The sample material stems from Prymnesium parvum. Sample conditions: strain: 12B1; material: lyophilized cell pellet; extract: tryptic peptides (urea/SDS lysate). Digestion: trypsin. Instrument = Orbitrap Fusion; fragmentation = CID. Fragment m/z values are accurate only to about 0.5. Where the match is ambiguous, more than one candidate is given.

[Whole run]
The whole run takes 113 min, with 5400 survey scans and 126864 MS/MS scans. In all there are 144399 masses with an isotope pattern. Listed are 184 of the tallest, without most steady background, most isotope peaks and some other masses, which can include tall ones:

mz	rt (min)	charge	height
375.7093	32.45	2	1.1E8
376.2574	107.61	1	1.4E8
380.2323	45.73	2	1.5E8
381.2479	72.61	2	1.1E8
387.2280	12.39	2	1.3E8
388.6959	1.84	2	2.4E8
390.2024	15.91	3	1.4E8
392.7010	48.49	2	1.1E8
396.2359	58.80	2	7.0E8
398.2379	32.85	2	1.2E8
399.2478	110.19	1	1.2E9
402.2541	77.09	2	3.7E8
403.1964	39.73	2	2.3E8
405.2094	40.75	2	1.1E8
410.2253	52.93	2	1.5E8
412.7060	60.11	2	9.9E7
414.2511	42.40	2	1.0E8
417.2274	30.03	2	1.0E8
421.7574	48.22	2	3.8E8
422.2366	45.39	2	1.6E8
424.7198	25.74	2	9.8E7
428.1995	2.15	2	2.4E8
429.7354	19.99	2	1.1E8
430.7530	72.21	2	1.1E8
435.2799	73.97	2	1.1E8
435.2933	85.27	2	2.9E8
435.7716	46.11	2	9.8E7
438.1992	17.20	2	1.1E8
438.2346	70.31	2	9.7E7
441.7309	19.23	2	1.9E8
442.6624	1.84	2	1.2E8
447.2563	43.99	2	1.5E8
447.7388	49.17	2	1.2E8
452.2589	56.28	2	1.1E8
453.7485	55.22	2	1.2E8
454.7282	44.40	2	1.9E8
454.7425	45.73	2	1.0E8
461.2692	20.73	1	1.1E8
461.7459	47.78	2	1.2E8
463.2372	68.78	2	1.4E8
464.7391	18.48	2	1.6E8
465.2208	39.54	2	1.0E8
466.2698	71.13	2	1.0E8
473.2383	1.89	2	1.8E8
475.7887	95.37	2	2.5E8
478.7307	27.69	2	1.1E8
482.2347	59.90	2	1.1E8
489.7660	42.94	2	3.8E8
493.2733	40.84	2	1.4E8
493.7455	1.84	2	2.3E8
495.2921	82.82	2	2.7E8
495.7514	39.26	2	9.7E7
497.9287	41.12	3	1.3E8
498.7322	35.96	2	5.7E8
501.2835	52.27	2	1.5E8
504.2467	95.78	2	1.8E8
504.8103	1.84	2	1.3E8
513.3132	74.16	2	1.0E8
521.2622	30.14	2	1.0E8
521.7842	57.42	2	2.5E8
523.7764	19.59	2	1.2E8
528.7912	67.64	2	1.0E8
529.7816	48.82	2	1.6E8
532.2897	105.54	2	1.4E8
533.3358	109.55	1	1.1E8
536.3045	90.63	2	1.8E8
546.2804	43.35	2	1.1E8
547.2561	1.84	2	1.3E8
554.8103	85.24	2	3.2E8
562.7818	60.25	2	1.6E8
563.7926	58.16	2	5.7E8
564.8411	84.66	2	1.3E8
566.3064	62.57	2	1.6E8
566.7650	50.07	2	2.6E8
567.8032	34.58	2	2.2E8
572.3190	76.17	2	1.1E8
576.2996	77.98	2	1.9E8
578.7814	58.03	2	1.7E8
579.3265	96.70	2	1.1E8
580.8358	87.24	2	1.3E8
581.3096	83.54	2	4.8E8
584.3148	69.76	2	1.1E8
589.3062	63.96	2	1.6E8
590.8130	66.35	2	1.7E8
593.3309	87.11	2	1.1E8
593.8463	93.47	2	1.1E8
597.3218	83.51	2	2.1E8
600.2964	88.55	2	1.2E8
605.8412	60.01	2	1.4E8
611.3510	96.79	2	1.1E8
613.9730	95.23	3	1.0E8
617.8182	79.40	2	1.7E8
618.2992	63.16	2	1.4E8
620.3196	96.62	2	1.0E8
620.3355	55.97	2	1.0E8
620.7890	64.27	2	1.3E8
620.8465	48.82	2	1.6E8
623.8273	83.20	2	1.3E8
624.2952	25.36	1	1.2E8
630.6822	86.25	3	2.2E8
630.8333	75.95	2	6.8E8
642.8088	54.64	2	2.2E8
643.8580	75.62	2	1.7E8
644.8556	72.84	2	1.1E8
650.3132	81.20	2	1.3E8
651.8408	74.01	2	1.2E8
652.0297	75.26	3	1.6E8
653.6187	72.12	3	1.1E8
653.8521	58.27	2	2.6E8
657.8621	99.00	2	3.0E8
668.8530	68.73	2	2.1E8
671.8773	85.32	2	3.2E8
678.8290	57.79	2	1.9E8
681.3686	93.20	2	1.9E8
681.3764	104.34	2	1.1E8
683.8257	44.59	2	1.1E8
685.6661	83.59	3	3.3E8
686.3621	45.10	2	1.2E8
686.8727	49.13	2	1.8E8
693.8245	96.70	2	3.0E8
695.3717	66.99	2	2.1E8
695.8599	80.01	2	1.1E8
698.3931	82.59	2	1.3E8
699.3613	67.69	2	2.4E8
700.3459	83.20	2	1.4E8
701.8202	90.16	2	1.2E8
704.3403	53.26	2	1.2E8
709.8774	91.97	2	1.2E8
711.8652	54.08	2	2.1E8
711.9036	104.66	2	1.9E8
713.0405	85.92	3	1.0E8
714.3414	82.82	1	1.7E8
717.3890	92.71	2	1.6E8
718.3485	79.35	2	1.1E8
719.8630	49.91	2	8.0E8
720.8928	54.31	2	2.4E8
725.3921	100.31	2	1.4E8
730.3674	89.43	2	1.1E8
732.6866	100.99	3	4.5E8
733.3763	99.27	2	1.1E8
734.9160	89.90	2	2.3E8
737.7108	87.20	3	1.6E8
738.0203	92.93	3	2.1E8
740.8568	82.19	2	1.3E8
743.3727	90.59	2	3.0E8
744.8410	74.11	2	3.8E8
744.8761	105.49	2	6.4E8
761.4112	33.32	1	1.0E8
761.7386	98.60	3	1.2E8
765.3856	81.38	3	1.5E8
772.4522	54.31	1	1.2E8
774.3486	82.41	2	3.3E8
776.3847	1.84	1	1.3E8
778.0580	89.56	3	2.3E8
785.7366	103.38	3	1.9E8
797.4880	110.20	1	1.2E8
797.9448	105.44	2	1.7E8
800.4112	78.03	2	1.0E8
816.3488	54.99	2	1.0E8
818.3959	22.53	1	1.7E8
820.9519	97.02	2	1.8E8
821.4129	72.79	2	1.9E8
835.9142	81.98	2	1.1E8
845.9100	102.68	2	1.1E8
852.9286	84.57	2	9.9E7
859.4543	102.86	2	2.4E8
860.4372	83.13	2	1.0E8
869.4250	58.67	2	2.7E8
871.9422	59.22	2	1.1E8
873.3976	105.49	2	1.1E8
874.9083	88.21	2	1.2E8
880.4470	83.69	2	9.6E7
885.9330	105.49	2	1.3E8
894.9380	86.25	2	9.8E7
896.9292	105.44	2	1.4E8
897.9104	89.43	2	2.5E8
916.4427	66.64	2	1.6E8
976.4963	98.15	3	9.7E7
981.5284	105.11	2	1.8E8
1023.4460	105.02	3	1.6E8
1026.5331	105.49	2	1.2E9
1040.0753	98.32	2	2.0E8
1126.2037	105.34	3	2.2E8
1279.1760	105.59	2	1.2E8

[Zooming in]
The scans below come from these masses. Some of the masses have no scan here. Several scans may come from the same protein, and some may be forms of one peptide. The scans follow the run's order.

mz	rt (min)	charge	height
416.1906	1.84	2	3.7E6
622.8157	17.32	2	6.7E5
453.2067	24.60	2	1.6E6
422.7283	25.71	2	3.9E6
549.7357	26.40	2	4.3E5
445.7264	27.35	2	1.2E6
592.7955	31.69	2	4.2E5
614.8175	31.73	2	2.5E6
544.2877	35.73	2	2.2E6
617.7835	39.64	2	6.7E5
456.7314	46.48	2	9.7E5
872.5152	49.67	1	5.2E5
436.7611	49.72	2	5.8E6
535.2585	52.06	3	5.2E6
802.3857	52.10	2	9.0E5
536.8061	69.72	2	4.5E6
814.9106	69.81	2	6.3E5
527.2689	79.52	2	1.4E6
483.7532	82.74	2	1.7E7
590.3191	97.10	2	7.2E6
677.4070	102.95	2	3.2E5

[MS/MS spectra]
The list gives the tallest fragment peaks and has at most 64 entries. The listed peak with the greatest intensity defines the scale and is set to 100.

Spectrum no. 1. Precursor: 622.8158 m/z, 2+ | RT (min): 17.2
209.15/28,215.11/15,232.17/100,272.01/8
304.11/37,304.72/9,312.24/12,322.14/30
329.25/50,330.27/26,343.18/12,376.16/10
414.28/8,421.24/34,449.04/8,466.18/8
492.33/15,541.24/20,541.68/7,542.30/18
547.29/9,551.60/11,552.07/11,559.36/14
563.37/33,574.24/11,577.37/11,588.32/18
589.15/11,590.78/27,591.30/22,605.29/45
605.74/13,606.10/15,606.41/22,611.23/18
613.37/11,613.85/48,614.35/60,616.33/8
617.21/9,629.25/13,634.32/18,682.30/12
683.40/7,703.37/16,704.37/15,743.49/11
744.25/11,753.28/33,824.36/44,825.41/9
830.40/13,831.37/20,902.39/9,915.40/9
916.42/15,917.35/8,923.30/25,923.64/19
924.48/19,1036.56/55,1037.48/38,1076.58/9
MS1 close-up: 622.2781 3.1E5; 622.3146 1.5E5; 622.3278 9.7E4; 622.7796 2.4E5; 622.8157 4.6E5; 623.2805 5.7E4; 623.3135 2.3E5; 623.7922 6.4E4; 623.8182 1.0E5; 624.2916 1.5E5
Interpreted peaks:
ion	m/z
b2	209.15
b3-H2O	304.11
b3	322.14
b4	421.24
b5	492.33
b6	563.37
y5	611.23
precursor-H2O(2+)	613.85
b7-H2O	616.33
b7	634.32
y6	682.30
b8-H2O	703.37
y7	753.28
y8	824.36
y8 iso1	825.41
y9	923.30
y10	1036.56
y10 iso1	1037.48
Putative IDs: {"HAIVAAASTM(ox)EK": 0.99}

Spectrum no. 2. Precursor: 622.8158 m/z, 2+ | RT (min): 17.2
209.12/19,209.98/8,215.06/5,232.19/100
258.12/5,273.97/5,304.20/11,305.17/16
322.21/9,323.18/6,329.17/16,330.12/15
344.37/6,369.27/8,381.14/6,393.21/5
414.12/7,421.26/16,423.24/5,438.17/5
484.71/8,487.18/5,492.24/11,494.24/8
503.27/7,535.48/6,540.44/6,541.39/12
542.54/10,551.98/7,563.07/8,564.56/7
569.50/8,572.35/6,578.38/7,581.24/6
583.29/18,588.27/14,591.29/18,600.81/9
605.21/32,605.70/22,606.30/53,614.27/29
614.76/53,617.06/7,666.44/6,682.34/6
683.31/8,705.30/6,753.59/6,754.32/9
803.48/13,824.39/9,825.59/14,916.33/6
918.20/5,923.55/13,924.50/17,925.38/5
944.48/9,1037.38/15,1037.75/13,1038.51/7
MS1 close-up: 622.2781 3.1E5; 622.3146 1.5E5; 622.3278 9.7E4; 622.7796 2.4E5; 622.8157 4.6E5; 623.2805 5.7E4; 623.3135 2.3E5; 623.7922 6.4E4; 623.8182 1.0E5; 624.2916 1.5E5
The same precursor as scan 1 and at about the same time. The peaks in common include that scan's b2, b3, b4, b5, y6, y8 and y9.
Interpreted peaks:
ion	m/z
b2	209.12
y2-H2O	258.12
b3-H2O	304.20
b3-NH3	305.17
b3	322.21
a4	393.21
b4	421.26
y3	423.24
b5	492.24
precursor-NH3(2+)	614.76
y6	682.34
y8	824.39
y9	923.55
Putative IDs: {"HAIVAAASTM(ox)EK": 0.90}

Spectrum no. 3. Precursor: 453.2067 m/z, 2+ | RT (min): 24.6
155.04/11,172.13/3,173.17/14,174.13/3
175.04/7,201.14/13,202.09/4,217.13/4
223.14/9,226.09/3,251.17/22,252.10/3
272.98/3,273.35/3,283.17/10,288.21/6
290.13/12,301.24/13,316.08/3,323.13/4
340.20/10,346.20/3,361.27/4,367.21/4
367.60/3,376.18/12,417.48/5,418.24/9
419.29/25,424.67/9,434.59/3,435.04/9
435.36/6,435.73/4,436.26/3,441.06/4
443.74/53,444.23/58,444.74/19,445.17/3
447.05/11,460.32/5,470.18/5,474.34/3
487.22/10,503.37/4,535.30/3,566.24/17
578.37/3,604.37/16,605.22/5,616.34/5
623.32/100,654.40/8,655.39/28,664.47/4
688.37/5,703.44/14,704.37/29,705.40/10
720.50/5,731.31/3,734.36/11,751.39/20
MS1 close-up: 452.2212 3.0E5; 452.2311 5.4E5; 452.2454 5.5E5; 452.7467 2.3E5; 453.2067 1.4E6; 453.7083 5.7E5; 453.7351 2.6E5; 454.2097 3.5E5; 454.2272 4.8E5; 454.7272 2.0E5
Interpreted peaks:
ion	m/z
b2	155.04
b3	283.17
y2	290.13
b4-NH3	323.13
b4	340.20
y6(2+)	376.18
y3	419.29
y7(2+)	424.67
precursor-H2O(2+)	444.23
b5-NH3	470.18
b5	487.22
y4	566.24
b6	616.34
y5	623.32
b7	731.31
y6-NH3	734.36
y6	751.39
Putative IDs: {"GPQGFEDR": 0.99}

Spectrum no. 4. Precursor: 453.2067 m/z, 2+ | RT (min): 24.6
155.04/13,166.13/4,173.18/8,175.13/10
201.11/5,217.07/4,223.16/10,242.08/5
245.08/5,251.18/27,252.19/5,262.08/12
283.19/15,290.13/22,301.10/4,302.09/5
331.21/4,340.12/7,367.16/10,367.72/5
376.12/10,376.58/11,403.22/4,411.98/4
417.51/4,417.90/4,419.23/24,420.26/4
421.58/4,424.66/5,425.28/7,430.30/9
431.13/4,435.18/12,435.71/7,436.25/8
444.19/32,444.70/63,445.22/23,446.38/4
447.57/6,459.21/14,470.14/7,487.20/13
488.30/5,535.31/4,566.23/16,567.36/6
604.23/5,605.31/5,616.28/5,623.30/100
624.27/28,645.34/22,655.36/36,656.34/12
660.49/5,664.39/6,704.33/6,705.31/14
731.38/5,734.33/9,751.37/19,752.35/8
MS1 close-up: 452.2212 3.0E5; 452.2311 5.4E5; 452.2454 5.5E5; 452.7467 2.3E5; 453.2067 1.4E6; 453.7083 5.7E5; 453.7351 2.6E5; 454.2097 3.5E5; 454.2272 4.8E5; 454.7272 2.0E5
The same precursor as scan 3 and at about the same time. Shared peaks include that scan's b6, b7, y2, y3, y4, y5, y6 and y6(2+).
Interpreted peaks:
ion	m/z
b2	155.04
y1	175.13
b3	283.19
y2	290.13
b4	340.12
y6(2+)	376.12
y3	419.23
y3 iso1	420.26
precursor-H2O(2+)	444.70
a5	459.21
b5-NH3	470.14
b5	487.20
b5 iso1	488.30
y4	566.23
y4 iso1	567.36
y5-H2O	605.31
b6	616.28
y5	623.30
y5 iso1	624.27
b7	731.38
y6-NH3	734.33
y6	751.37
y6 iso1	752.35
Putative IDs: {"GPQGFEDR": 0.99}

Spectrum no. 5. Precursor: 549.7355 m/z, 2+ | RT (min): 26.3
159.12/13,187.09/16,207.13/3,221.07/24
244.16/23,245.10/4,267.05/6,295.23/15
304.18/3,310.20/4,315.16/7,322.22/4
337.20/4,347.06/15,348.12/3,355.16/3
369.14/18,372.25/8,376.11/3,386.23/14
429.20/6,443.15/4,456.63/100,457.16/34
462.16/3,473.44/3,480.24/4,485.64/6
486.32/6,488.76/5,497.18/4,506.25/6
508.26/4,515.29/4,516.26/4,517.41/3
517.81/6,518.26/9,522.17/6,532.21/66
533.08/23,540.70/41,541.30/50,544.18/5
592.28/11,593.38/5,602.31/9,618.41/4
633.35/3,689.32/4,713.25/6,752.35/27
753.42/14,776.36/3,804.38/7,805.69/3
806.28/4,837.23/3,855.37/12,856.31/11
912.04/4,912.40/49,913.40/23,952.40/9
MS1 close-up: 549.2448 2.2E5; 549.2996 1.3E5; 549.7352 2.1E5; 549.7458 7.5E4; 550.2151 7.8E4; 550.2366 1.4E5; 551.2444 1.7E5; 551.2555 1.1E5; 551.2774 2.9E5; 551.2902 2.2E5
Interpreted peaks:
ion	m/z
a2	159.12
b2	187.09
y2	244.16
y3	315.16
b3	347.06
y4	372.25
y5	429.20
y8(2+)	456.63
y9(2+)	506.25
precursor-H2O(2+)	540.70
y6	592.28
y6 iso1	593.38
y7	752.35
y7 iso1	753.42
b8-H2O	837.23
b8	855.37
y8	912.40
y8 iso1	913.40
b9	952.40
Putative IDs: {"SVC(cam)C(cam)YGGAPK": 0.99}

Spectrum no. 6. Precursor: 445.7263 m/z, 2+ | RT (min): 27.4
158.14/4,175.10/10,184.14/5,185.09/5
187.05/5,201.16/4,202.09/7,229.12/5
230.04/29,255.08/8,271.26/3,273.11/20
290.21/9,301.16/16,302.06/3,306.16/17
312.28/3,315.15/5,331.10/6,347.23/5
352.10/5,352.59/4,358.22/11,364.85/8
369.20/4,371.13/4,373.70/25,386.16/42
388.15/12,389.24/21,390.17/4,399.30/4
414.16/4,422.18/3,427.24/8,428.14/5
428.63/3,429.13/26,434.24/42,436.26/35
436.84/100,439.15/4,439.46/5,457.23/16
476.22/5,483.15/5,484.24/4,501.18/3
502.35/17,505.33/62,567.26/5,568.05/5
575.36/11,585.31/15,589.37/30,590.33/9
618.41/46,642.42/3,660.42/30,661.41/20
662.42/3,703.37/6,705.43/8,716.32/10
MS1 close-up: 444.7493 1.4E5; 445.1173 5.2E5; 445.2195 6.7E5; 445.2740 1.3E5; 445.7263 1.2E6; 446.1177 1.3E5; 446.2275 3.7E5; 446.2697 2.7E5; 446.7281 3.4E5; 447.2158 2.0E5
Interpreted peaks:
ion	m/z
y1-NH3	158.14
y1	175.10
b3-H2O	255.08
b3	273.11
y2	306.16
a4	358.22
b4-NH3	369.20
y6(2+)	373.70
b4	386.16
y3	434.24
precursor-H2O(2+)	436.84
b5-H2O	439.15
b5	457.23
y4	505.33
b6-H2O	567.26
b6	585.31
y5	618.41
b7	716.32
Putative IDs: {"GSQLAQMR": 0.99}

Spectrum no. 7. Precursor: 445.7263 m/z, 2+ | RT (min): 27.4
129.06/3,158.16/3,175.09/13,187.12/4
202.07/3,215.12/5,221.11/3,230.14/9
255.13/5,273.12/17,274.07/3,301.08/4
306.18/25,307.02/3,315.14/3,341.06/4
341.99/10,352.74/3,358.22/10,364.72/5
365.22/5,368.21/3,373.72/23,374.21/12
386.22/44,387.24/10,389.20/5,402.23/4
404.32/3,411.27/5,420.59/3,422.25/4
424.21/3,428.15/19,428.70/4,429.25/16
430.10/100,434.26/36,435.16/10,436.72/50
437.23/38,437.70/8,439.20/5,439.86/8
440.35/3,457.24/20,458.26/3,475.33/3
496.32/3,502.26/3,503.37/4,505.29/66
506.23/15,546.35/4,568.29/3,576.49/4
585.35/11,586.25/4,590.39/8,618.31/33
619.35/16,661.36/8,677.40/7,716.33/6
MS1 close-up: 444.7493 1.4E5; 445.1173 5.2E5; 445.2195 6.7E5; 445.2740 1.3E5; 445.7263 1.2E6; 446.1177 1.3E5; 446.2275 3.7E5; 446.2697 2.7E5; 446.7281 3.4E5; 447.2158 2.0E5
The same precursor as scan 6 and at about the same time. Recurring here: that scan's b6, b7, y1, y2, y3, y4, y5 and y6(2+).
Interpreted peaks:
ion	m/z
y1-NH3	158.16
y1	175.09
b3-H2O	255.13
b3	273.12
y2	306.18
a4	358.22
b4-H2O	368.21
y6(2+)	373.72
b4	386.22
b4 iso1	387.24
y3	434.26
y3 iso1	435.16
precursor-H2O(2+)	436.72
b5-H2O	439.20
b5	457.24
b5 iso1	458.26
y4	505.29
y4 iso1	506.23
b6-NH3	568.29
b6	585.35
b6 iso1	586.25
y5	618.31
y5 iso1	619.35
b7	716.33
Putative IDs: {"GSQLAQMR": 0.99}

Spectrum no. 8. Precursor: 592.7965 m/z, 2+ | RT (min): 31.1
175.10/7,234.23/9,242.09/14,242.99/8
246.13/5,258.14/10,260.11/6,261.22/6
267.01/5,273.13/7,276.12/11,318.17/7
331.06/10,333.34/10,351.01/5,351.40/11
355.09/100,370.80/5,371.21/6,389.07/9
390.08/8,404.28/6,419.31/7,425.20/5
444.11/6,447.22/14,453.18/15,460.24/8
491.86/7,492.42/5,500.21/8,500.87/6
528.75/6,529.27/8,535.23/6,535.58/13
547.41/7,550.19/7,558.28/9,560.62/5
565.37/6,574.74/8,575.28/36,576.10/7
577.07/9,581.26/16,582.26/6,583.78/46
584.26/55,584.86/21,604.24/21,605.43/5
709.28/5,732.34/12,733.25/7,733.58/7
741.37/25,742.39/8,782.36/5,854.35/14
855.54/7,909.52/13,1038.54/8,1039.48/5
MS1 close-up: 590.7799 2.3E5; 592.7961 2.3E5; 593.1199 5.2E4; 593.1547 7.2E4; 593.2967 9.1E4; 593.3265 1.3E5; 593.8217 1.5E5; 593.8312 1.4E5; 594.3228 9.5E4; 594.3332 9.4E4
Interpreted peaks:
ion	m/z
a2	175.10
b3-H2O	242.09
y2-H2O	258.14
b3	260.11
y2	276.12
b4	331.06
y6(2+)	371.21
y3	404.28
b5	444.11
y9(2+)	491.86
y4-NH3	500.21
y10(2+)	535.58
b6	581.26
b6 iso1	582.26
precursor-H2O(2+)	584.26
y5	604.24
y5 iso1	605.43
y6	741.37
y6 iso1	742.39
y7	854.35
y7 iso1	855.54
b9	909.52
b10	1038.54
b10 iso1	1039.48
Putative IDs: {"DSGALHSLQEK": 0.99}

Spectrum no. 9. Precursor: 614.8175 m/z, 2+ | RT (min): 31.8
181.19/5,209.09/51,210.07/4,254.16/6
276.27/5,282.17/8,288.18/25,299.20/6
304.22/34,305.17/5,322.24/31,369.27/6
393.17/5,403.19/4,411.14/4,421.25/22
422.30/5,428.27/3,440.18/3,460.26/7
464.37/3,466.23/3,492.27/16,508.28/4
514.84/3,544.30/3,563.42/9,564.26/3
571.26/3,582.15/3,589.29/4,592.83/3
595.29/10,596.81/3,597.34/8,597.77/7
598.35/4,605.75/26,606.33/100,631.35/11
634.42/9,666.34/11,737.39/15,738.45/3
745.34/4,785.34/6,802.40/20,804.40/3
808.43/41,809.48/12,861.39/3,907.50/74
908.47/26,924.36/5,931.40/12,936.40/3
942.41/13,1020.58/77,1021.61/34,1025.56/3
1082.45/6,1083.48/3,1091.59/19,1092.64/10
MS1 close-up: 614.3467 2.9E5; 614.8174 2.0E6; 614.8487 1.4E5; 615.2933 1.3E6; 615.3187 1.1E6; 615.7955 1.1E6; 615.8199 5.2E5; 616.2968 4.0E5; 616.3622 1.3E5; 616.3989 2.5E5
Against scan 1, this peptide measures about 16.00 Da lighter. The peaks in common include that scan's b2, b3, b4, b5, b6 and b7. Shifted by that mass: that scan's y5 to 595.29, y6 to 666.34, y7 to 737.39, y8 to 808.43, y9 to 907.50.
Interpreted peaks:
ion	m/z
a2	181.19
b2	209.09
y2	276.27
b6(2+)	282.17
b3-H2O	304.22
b3	322.24
y7(2+)	369.27
b4-H2O	403.19
b4	421.25
b4 iso1	422.30
a5	464.37
b5	492.27
y4	508.28
b6	563.42
b6 iso1	564.26
y5	595.29
precursor-H2O(2+)	605.75
b7	634.42
y6	666.34
y7	737.39
y7 iso1	738.45
b9-H2O	804.40
y8	808.43
y8 iso1	809.48
y9	907.50
y9 iso1	908.47
y10	1020.58
y10 iso1	1021.61
b11	1082.45
b11 iso1	1083.48
y11	1091.59
y11 iso1	1092.64
Putative IDs: {"HAIVAAASTMEK": 0.99}

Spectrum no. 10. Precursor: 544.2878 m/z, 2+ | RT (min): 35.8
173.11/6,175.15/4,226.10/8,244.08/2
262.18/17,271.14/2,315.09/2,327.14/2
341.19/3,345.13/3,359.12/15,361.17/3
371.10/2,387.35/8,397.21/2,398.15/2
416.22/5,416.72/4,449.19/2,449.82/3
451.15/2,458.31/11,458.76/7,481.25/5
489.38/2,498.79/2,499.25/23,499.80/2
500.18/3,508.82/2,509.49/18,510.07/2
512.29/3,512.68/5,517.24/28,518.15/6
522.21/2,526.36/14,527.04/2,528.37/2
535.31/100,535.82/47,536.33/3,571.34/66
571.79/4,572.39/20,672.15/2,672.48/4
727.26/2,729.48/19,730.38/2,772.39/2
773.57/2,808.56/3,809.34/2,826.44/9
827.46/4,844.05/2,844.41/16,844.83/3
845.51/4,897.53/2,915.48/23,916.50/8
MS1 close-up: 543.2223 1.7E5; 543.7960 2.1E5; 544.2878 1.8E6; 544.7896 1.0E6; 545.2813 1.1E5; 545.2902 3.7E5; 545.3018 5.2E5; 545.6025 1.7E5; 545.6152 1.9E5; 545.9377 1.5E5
Interpreted peaks:
ion	m/z
b2	173.11
y1	175.15
b3-H2O	226.10
y2	262.18
b4-H2O	341.19
b4	359.12
y3	361.17
b5	416.22
y9(2+)	458.31
b6-H2O	499.25
b6	517.24
b6 iso1	518.15
precursor-H2O(2+)	535.31
y5	571.34
y6	672.48
y7	729.48
y7 iso1	730.38
b9-H2O	808.56
b9	826.44
y8	844.41
y9	915.48
y9 iso1	916.50
Putative IDs: {"ATADGTPLVSR": 0.99}

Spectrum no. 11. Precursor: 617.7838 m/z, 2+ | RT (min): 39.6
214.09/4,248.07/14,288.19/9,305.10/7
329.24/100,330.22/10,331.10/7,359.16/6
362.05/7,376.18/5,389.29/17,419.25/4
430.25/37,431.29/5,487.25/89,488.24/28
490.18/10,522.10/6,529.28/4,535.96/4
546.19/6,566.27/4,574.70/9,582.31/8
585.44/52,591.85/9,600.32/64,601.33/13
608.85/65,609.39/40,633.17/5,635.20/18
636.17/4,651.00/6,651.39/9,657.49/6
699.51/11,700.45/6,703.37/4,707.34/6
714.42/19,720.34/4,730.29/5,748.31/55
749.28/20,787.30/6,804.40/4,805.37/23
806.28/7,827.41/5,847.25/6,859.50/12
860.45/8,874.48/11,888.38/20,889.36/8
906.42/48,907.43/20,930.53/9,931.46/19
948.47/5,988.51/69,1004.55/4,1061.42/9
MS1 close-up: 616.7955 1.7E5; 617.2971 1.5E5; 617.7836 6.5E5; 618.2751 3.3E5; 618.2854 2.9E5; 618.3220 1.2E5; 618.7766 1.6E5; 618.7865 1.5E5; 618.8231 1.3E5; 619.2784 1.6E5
Interpreted peaks:
ion	m/z
y2-H2O	214.09
b3	305.10
y3	329.24
b4-NH3	359.16
b4	376.18
y4	430.25
y4 iso1	431.29
y5	487.25
y5 iso1	488.24
y6-H2O	582.31
y6	600.32
y6 iso1	601.33
precursor-H2O(2+)	608.85
b6	635.20
b6 iso1	636.17
y7	699.51
y7 iso1	700.45
a7	720.34
b7-H2O	730.29
b7	748.31
b7 iso1	749.28
b8-H2O	787.30
b8	805.37
b8 iso1	806.28
y8	859.50
y8 iso1	860.45
b9-H2O	888.38
b9-H2O iso1	889.36
b9	906.42
b9 iso1	907.43
y9	930.53
Putative IDs: {"SGC(cam)AC(cam)VIGTPGR": 0.99}

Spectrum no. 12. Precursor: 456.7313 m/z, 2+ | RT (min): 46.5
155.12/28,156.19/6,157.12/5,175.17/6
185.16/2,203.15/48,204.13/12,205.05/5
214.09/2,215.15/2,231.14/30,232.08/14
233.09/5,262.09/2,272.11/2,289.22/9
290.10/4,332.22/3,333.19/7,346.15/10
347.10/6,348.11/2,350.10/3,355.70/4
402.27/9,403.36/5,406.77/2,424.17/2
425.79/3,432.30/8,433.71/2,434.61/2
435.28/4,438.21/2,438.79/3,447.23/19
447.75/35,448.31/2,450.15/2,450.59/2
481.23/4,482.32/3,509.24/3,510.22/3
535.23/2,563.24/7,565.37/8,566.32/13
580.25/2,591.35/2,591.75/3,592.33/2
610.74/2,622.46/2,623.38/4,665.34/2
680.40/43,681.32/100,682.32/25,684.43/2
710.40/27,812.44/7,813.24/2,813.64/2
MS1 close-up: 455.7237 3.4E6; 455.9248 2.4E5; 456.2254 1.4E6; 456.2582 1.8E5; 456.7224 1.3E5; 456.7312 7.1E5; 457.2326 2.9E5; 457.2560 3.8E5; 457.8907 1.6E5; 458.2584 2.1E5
Interpreted peaks:
ion	m/z
b2-H2O	185.16
b2	203.15
y2	262.09
b3-H2O	332.22
y3	333.19
y6(2+)	355.70
y4	432.30
precursor-H2O(2+)	447.75
b4	481.23
a6	623.38
y6	710.40
Putative IDs: {"TTFMVASR": 0.99}

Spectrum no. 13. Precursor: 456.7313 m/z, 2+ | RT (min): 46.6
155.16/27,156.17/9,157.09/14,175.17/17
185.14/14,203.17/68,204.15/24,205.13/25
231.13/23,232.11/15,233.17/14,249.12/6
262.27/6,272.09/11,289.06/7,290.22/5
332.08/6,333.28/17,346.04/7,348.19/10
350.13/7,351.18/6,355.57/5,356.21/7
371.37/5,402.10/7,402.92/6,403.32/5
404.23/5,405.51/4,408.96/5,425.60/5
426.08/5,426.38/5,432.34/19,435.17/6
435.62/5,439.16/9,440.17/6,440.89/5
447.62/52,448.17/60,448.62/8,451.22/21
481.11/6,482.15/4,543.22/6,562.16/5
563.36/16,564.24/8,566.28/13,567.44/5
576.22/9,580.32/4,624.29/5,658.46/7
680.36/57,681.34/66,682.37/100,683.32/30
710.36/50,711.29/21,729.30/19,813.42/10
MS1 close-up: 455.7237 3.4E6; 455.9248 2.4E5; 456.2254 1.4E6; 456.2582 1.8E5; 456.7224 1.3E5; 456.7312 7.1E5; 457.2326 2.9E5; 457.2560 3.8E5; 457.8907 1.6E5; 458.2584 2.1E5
The same precursor as scan 12 and at about the same time. The peaks in common include scan 12's b2, y2, y3, y4 and y6.
Interpreted peaks:
ion	m/z
y1-H2O	157.09
y1 or a2	175.17
b2-H2O	185.14
b2	203.17
y2	262.27
y3	333.28
b3	350.13
y4	432.34
precursor-H2O(2+)	448.17
y5	563.36
y5 iso1	564.24
b5	580.32
y6	710.36
y6 iso1	711.29
Putative IDs: {"TTFMVASR": 0.99}

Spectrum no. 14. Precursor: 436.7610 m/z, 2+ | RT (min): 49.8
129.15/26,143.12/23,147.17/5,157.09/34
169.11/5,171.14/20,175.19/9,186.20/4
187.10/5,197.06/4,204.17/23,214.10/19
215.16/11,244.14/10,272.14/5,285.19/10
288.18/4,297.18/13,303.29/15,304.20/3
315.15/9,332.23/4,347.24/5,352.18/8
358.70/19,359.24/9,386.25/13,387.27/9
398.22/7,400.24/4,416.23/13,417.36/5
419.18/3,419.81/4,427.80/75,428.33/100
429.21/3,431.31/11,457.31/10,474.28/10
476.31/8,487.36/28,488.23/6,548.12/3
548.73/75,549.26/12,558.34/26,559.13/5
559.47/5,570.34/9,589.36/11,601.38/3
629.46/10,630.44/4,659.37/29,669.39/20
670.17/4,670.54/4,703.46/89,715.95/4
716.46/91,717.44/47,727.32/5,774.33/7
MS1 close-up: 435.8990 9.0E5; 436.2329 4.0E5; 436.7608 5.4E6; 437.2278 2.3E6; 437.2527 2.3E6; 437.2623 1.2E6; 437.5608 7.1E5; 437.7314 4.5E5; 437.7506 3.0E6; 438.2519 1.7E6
Interpreted peaks:
ion	m/z
a2 or y1-H2O	129.15
y1	147.17
b2	157.09
y2-H2O	186.20
y2-NH3	187.10
y2	204.17
b3	244.14
y3-H2O	285.19
b4-H2O	297.18
y3	303.29
b4	315.15
y8(2+)	358.70
b5	386.25
y4-H2O	398.22
y4	416.23
y4 iso1	417.36
precursor-H2O(2+)	427.80
b6	457.31
y5	487.36
y5 iso1	488.23
y6	558.34
b7	570.34
y7	629.46
y7 iso1	630.44
b8	669.39
y8	716.46
y8 iso1	717.44
Putative IDs: {"GVSAAALVGK": 0.99}

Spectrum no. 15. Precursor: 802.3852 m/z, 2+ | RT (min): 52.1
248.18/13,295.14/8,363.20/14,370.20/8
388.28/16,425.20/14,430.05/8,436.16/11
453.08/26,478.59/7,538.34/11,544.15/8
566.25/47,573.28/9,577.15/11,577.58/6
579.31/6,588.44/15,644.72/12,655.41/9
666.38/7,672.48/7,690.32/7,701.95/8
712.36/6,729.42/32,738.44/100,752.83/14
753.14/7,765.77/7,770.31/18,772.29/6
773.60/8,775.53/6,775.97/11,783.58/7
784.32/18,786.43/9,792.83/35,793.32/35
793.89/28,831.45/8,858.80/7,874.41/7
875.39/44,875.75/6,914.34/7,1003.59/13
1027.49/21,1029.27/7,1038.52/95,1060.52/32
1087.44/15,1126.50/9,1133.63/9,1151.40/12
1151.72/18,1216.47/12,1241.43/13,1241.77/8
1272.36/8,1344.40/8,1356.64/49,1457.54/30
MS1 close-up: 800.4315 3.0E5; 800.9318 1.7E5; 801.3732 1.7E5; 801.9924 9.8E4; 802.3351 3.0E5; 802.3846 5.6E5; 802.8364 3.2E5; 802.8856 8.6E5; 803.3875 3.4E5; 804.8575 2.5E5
Interpreted peaks:
ion	m/z
y2	248.18
y3	363.20
a4	425.20
b4-NH3	436.16
b4	453.08
a5	538.34
b5	566.25
y5	577.15
y6-H2O	672.48
y6	690.32
y12(2+)	701.95
b6-NH3	712.36
b6	729.42
b7	786.43
precursor-H2O(2+)	793.32
y8	875.39
b8	914.34
b9	1027.49
y9	1038.52
b10	1126.50
y10-H2O	1133.63
y10	1151.72
b12	1356.64
b13	1457.54
Putative IDs: {"SNNHIYGQIVDDTK": 0.99}

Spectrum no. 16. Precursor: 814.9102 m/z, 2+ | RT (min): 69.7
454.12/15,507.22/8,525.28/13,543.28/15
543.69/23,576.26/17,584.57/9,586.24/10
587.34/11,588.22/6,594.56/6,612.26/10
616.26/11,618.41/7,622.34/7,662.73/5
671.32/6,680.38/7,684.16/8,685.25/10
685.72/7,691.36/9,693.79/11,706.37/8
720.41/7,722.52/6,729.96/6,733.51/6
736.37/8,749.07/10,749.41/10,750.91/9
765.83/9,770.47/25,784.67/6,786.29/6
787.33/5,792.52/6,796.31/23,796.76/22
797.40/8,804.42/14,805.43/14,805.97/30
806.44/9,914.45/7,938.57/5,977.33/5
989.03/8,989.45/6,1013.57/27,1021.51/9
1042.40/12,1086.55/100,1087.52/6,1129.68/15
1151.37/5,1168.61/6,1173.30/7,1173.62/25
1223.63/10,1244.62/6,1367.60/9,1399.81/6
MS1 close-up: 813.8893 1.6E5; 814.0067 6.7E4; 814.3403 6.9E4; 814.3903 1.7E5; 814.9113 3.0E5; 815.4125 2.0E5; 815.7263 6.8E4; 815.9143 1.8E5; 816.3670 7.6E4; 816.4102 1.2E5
Interpreted peaks:
ion	m/z
b6-H2O	525.28
b6	543.28
y11(2+)	543.69
y6	576.26
y12(2+)	587.34
a7	612.26
b7-H2O	622.34
y14-H2O(2+)	671.32
y7	691.36
y15(2+)	729.96
y8	804.42
precursor-H2O(2+)	805.97
y9-H2O	914.45
b10	938.57
y10	989.45
y11	1086.55
y11 iso1	1087.52
y12	1173.62
y13	1244.62
b15	1367.60
Putative IDs: {"GLVDASPGQLDSGAVSR": 0.99}

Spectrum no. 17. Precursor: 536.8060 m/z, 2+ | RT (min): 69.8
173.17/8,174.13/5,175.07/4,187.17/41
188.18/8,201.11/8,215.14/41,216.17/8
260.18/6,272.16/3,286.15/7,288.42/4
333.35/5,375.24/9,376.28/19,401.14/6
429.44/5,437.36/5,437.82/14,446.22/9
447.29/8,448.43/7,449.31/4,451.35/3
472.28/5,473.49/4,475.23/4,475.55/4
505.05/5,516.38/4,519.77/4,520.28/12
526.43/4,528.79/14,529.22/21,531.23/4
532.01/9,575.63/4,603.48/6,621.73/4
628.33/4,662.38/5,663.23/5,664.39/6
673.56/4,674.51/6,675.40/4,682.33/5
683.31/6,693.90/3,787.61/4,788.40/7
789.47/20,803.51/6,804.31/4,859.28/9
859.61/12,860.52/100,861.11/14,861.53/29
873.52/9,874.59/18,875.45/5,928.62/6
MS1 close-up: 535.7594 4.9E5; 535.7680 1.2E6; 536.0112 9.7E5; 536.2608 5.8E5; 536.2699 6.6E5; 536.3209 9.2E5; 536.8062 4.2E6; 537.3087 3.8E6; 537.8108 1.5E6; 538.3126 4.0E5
Interpreted peaks: -
Putative IDs: not identified

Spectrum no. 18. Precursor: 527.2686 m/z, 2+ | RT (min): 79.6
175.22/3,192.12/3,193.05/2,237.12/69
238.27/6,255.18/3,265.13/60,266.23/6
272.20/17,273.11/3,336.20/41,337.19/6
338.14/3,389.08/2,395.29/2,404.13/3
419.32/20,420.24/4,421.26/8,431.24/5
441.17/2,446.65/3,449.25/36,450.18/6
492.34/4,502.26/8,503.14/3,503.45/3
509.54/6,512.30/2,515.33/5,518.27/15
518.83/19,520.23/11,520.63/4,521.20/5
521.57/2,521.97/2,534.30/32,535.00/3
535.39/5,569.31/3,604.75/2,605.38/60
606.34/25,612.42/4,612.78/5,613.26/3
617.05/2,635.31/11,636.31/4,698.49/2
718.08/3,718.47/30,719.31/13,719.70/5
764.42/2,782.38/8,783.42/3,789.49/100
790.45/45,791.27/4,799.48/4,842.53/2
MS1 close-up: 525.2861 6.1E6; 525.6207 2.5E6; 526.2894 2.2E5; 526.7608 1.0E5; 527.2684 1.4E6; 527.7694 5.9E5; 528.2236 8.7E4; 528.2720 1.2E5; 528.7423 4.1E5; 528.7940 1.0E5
Interpreted peaks:
ion	m/z
y1	175.22
a2	237.12
y2-NH3	255.18
b2	265.13
y2	272.20
b3	336.20
y3	419.32
y3 iso1	420.24
a4	421.26
b4-H2O	431.24
b4	449.25
b4 iso1	450.18
a5	492.34
b5-H2O	502.26
b5-H2O iso1	503.14
precursor-H2O(2+)	518.27
b5	520.23
y4	534.30
y5	605.38
y5 iso1	606.34
b6	635.31
b6 iso1	636.31
y6	718.47
y6 iso1	719.31
b7-H2O	764.42
b7	782.38
b7 iso1	783.42
y7	789.49
y7 iso1	790.45
Putative IDs: {"TYALADFPR": 0.99}

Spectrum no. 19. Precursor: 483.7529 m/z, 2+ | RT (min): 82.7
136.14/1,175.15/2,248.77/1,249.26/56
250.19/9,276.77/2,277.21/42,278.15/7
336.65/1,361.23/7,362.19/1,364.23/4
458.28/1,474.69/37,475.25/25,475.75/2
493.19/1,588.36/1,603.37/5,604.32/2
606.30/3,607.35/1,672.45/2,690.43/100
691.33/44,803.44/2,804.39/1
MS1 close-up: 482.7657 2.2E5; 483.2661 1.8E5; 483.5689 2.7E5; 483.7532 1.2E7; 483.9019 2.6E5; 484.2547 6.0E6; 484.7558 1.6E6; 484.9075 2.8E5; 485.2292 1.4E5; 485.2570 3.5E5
Interpreted peaks:
ion	m/z
y1	175.15
a2	249.26
b2	277.21
y2	361.23
y2 iso1	362.19
b3	364.23
precursor-H2O(2+)	474.69
b5-H2O	588.36
y4	603.37
y4 iso1	604.32
b5	606.30
b5 iso1	607.35
y5	690.43
y5 iso1	691.33
y6	803.44
y6 iso1	804.39
Putative IDs: {"YLSELWR": 0.99}

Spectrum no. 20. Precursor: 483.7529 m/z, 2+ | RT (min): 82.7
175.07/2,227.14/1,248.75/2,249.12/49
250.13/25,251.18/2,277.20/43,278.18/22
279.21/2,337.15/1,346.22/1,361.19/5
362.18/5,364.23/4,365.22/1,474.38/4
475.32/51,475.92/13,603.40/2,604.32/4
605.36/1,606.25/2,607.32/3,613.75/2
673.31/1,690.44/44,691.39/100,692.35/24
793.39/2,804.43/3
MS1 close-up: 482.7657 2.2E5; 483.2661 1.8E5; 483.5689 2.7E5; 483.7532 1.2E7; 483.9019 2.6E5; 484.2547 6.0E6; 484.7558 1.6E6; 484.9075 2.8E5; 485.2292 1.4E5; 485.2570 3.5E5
The same precursor as scan 19 and at about the same time. The peaks in common include that scan's b2, b3, y1, y2, y4 and y5.
Interpreted peaks:
ion	m/z
y1	175.07
a2	249.12
b2	277.20
b3-H2O	346.22
y2	361.19
b3	364.23
b3 iso1	365.22
y3	474.38
y4	603.40
y5	690.44
Putative IDs: {"YLSELWR": 0.99}

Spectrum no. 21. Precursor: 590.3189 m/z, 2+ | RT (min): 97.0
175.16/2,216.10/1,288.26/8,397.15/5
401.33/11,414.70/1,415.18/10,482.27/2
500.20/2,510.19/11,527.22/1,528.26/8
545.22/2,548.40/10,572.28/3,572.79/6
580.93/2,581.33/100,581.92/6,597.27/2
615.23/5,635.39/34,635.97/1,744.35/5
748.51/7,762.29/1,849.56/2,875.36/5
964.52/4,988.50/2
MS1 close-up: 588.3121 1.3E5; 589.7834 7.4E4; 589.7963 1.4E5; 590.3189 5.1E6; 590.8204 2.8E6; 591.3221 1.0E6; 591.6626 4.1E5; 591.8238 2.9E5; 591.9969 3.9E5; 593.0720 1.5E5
Interpreted peaks:
ion	m/z
y1	175.16
b2	216.10
y2	288.26
y3	401.33
b4-NH3	415.18
b5-NH3	528.26
b5	545.22
y4	548.40
precursor-H2O(2+)	581.33
b6-NH3	615.23
y5	635.39
y6	748.51
y7	849.56
b8-NH3	875.36
y8	964.52
b9-NH3	988.50
Putative IDs: {"QSDTLSFLLR": 0.99}

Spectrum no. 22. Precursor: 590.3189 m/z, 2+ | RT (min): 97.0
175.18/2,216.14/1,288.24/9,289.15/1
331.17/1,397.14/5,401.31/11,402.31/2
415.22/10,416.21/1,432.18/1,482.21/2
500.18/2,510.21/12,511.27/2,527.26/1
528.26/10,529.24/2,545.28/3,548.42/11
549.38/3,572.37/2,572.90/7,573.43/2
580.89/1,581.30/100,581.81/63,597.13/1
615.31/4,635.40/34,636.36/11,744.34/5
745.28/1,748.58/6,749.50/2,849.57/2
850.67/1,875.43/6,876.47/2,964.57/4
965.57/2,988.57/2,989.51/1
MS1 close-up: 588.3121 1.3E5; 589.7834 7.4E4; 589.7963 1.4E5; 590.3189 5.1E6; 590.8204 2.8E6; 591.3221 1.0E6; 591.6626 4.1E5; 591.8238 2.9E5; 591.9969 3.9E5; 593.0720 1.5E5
Same precursor as scan 21 and at about the same time. The peaks in common include that scan's y1, y2, y3, y4, y5, y6, y7 and y8.
Interpreted peaks:
ion	m/z
y1	175.18
b2	216.14
y2	288.24
b3	331.17
y3	401.31
y3 iso1	402.31
b4-NH3	415.22
b4-NH3 iso1	416.21
b4	432.18
b5-H2O	527.26
b5-NH3	528.26
b5-NH3 iso1	529.24
b5	545.28
y4	548.42
y4 iso1	549.38
precursor-H2O(2+)	581.30
b6-NH3	615.31
y5	635.40
y5 iso1	636.36
y6	748.58
y6 iso1	749.50
y7	849.57
y7 iso1	850.67
b8-NH3	875.43
b8-NH3 iso1	876.47
y8	964.57
y8 iso1	965.57
b9-NH3	988.57
b9-NH3 iso1	989.51
Putative IDs: {"QSDTLSFLLR": 0.99}

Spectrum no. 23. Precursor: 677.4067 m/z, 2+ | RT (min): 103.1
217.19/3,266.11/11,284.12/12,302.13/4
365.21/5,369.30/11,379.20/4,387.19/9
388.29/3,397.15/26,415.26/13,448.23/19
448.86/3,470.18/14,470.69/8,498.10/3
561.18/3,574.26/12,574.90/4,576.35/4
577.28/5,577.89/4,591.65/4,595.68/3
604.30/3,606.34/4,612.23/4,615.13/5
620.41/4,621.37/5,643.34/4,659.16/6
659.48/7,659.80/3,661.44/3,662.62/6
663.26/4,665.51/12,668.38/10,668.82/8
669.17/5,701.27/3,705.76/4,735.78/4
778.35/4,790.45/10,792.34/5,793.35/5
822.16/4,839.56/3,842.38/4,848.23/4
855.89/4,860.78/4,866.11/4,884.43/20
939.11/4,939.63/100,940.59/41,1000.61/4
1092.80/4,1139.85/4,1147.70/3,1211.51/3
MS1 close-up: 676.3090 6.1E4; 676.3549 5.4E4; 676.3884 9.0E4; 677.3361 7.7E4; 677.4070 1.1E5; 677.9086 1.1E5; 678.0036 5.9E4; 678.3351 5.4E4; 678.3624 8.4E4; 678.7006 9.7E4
Interpreted peaks:
ion	m/z
b3-H2O	284.12
b3	302.13
a4	387.19
b4-H2O	397.15
b4	415.26
y9(2+)	470.18
precursor-H2O(2+)	668.38
y8	842.38
y9	939.63
y9 iso1	940.59
Putative IDs: {"LTSLPPGFLALPK": 0.55}

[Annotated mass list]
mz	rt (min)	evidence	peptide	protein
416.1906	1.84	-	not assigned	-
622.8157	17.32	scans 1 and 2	HAIVAAASTM(ox)EK	Large ribosomal subunit protein uL18c (A0AB34K4W4)
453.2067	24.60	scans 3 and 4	GPQGFEDR	Alpha-glucosidase (A0AB34K0R0)
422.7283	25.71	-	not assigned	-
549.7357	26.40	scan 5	SVC(cam)C(cam)YGGAPK	RNA helicase (A0AB34JG25)
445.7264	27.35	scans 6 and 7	GSQLAQMR	RNA helicase (A0AB34JG25)
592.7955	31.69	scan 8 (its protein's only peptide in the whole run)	DSGALHSLQEK	CSC1/OSCA1-like 7TM region domain-containing protein (A0AB34J7J1) (rests on one peptide)
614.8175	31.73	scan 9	HAIVAAASTMEK	Large ribosomal subunit protein uL18c (A0AB34K4W4)
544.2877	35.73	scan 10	ATADGTPLVSR	Alpha-glucosidase (A0AB34K0R0)
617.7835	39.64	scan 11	SGC(cam)AC(cam)VIGTPGR	RNA helicase (A0AB34JG25)
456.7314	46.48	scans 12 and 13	TTFMVASR	Alpha-glucosidase (A0AB34K0R0)
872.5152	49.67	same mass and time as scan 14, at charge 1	GVSAAALVGK	Large ribosomal subunit protein uL18c (A0AB34K4W4)
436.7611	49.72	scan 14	GVSAAALVGK	Large ribosomal subunit protein uL18c (A0AB34K4W4)
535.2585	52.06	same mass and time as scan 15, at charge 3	SNNHIYGQIVDDTK	Large ribosomal subunit protein uL18c (A0AB34K4W4)
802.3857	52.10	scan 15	SNNHIYGQIVDDTK	Large ribosomal subunit protein uL18c (A0AB34K4W4)
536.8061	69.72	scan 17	not assigned	-
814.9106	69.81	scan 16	GLVDASPGQLDSGAVSR	Protein kinase domain-containing protein (A0AB34IXZ5)
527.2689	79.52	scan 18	TYALADFPR	Alpha-glucosidase (A0AB34K0R0)
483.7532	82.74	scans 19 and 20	YLSELWR	Ribosomal protein L15 (A0AB34J379)
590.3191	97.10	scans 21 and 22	QSDTLSFLLR	Ribosomal protein L15 (A0AB34J379)
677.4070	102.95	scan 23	LTSLPPGFLALPK (uncertain)	Protein kinase domain-containing protein (A0AB34IXZ5), if the peptide is right

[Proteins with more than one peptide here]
- Scans 1, 2, 9, 14 and 15: 3 peptides of Large ribosomal subunit protein uL18c (AB1Y20_009678, A0AB34K4W4). These scans cover residues 61-86 and 97-106 of its 147 residues.
- Scans 3, 4, 10, 12, 13 and 18: 4 peptides of Alpha-glucosidase (AB1Y20_009130, A0AB34K0R0). These scans cover residues 53-68, 139-147 and 517-527 of its 764 residues.
- Scans 5, 6, 7 and 11: 3 peptides of RNA helicase (AB1Y20_023078, A0AB34JG25). These scans cover residues 231-260 of its 719 residues.
- Scans 19, 20, 21 and 22: 2 peptides of Ribosomal protein L15 (AB1Y20_006110, A0AB34J379). These scans cover residues 6-12 and 15-24 of its 204 residues.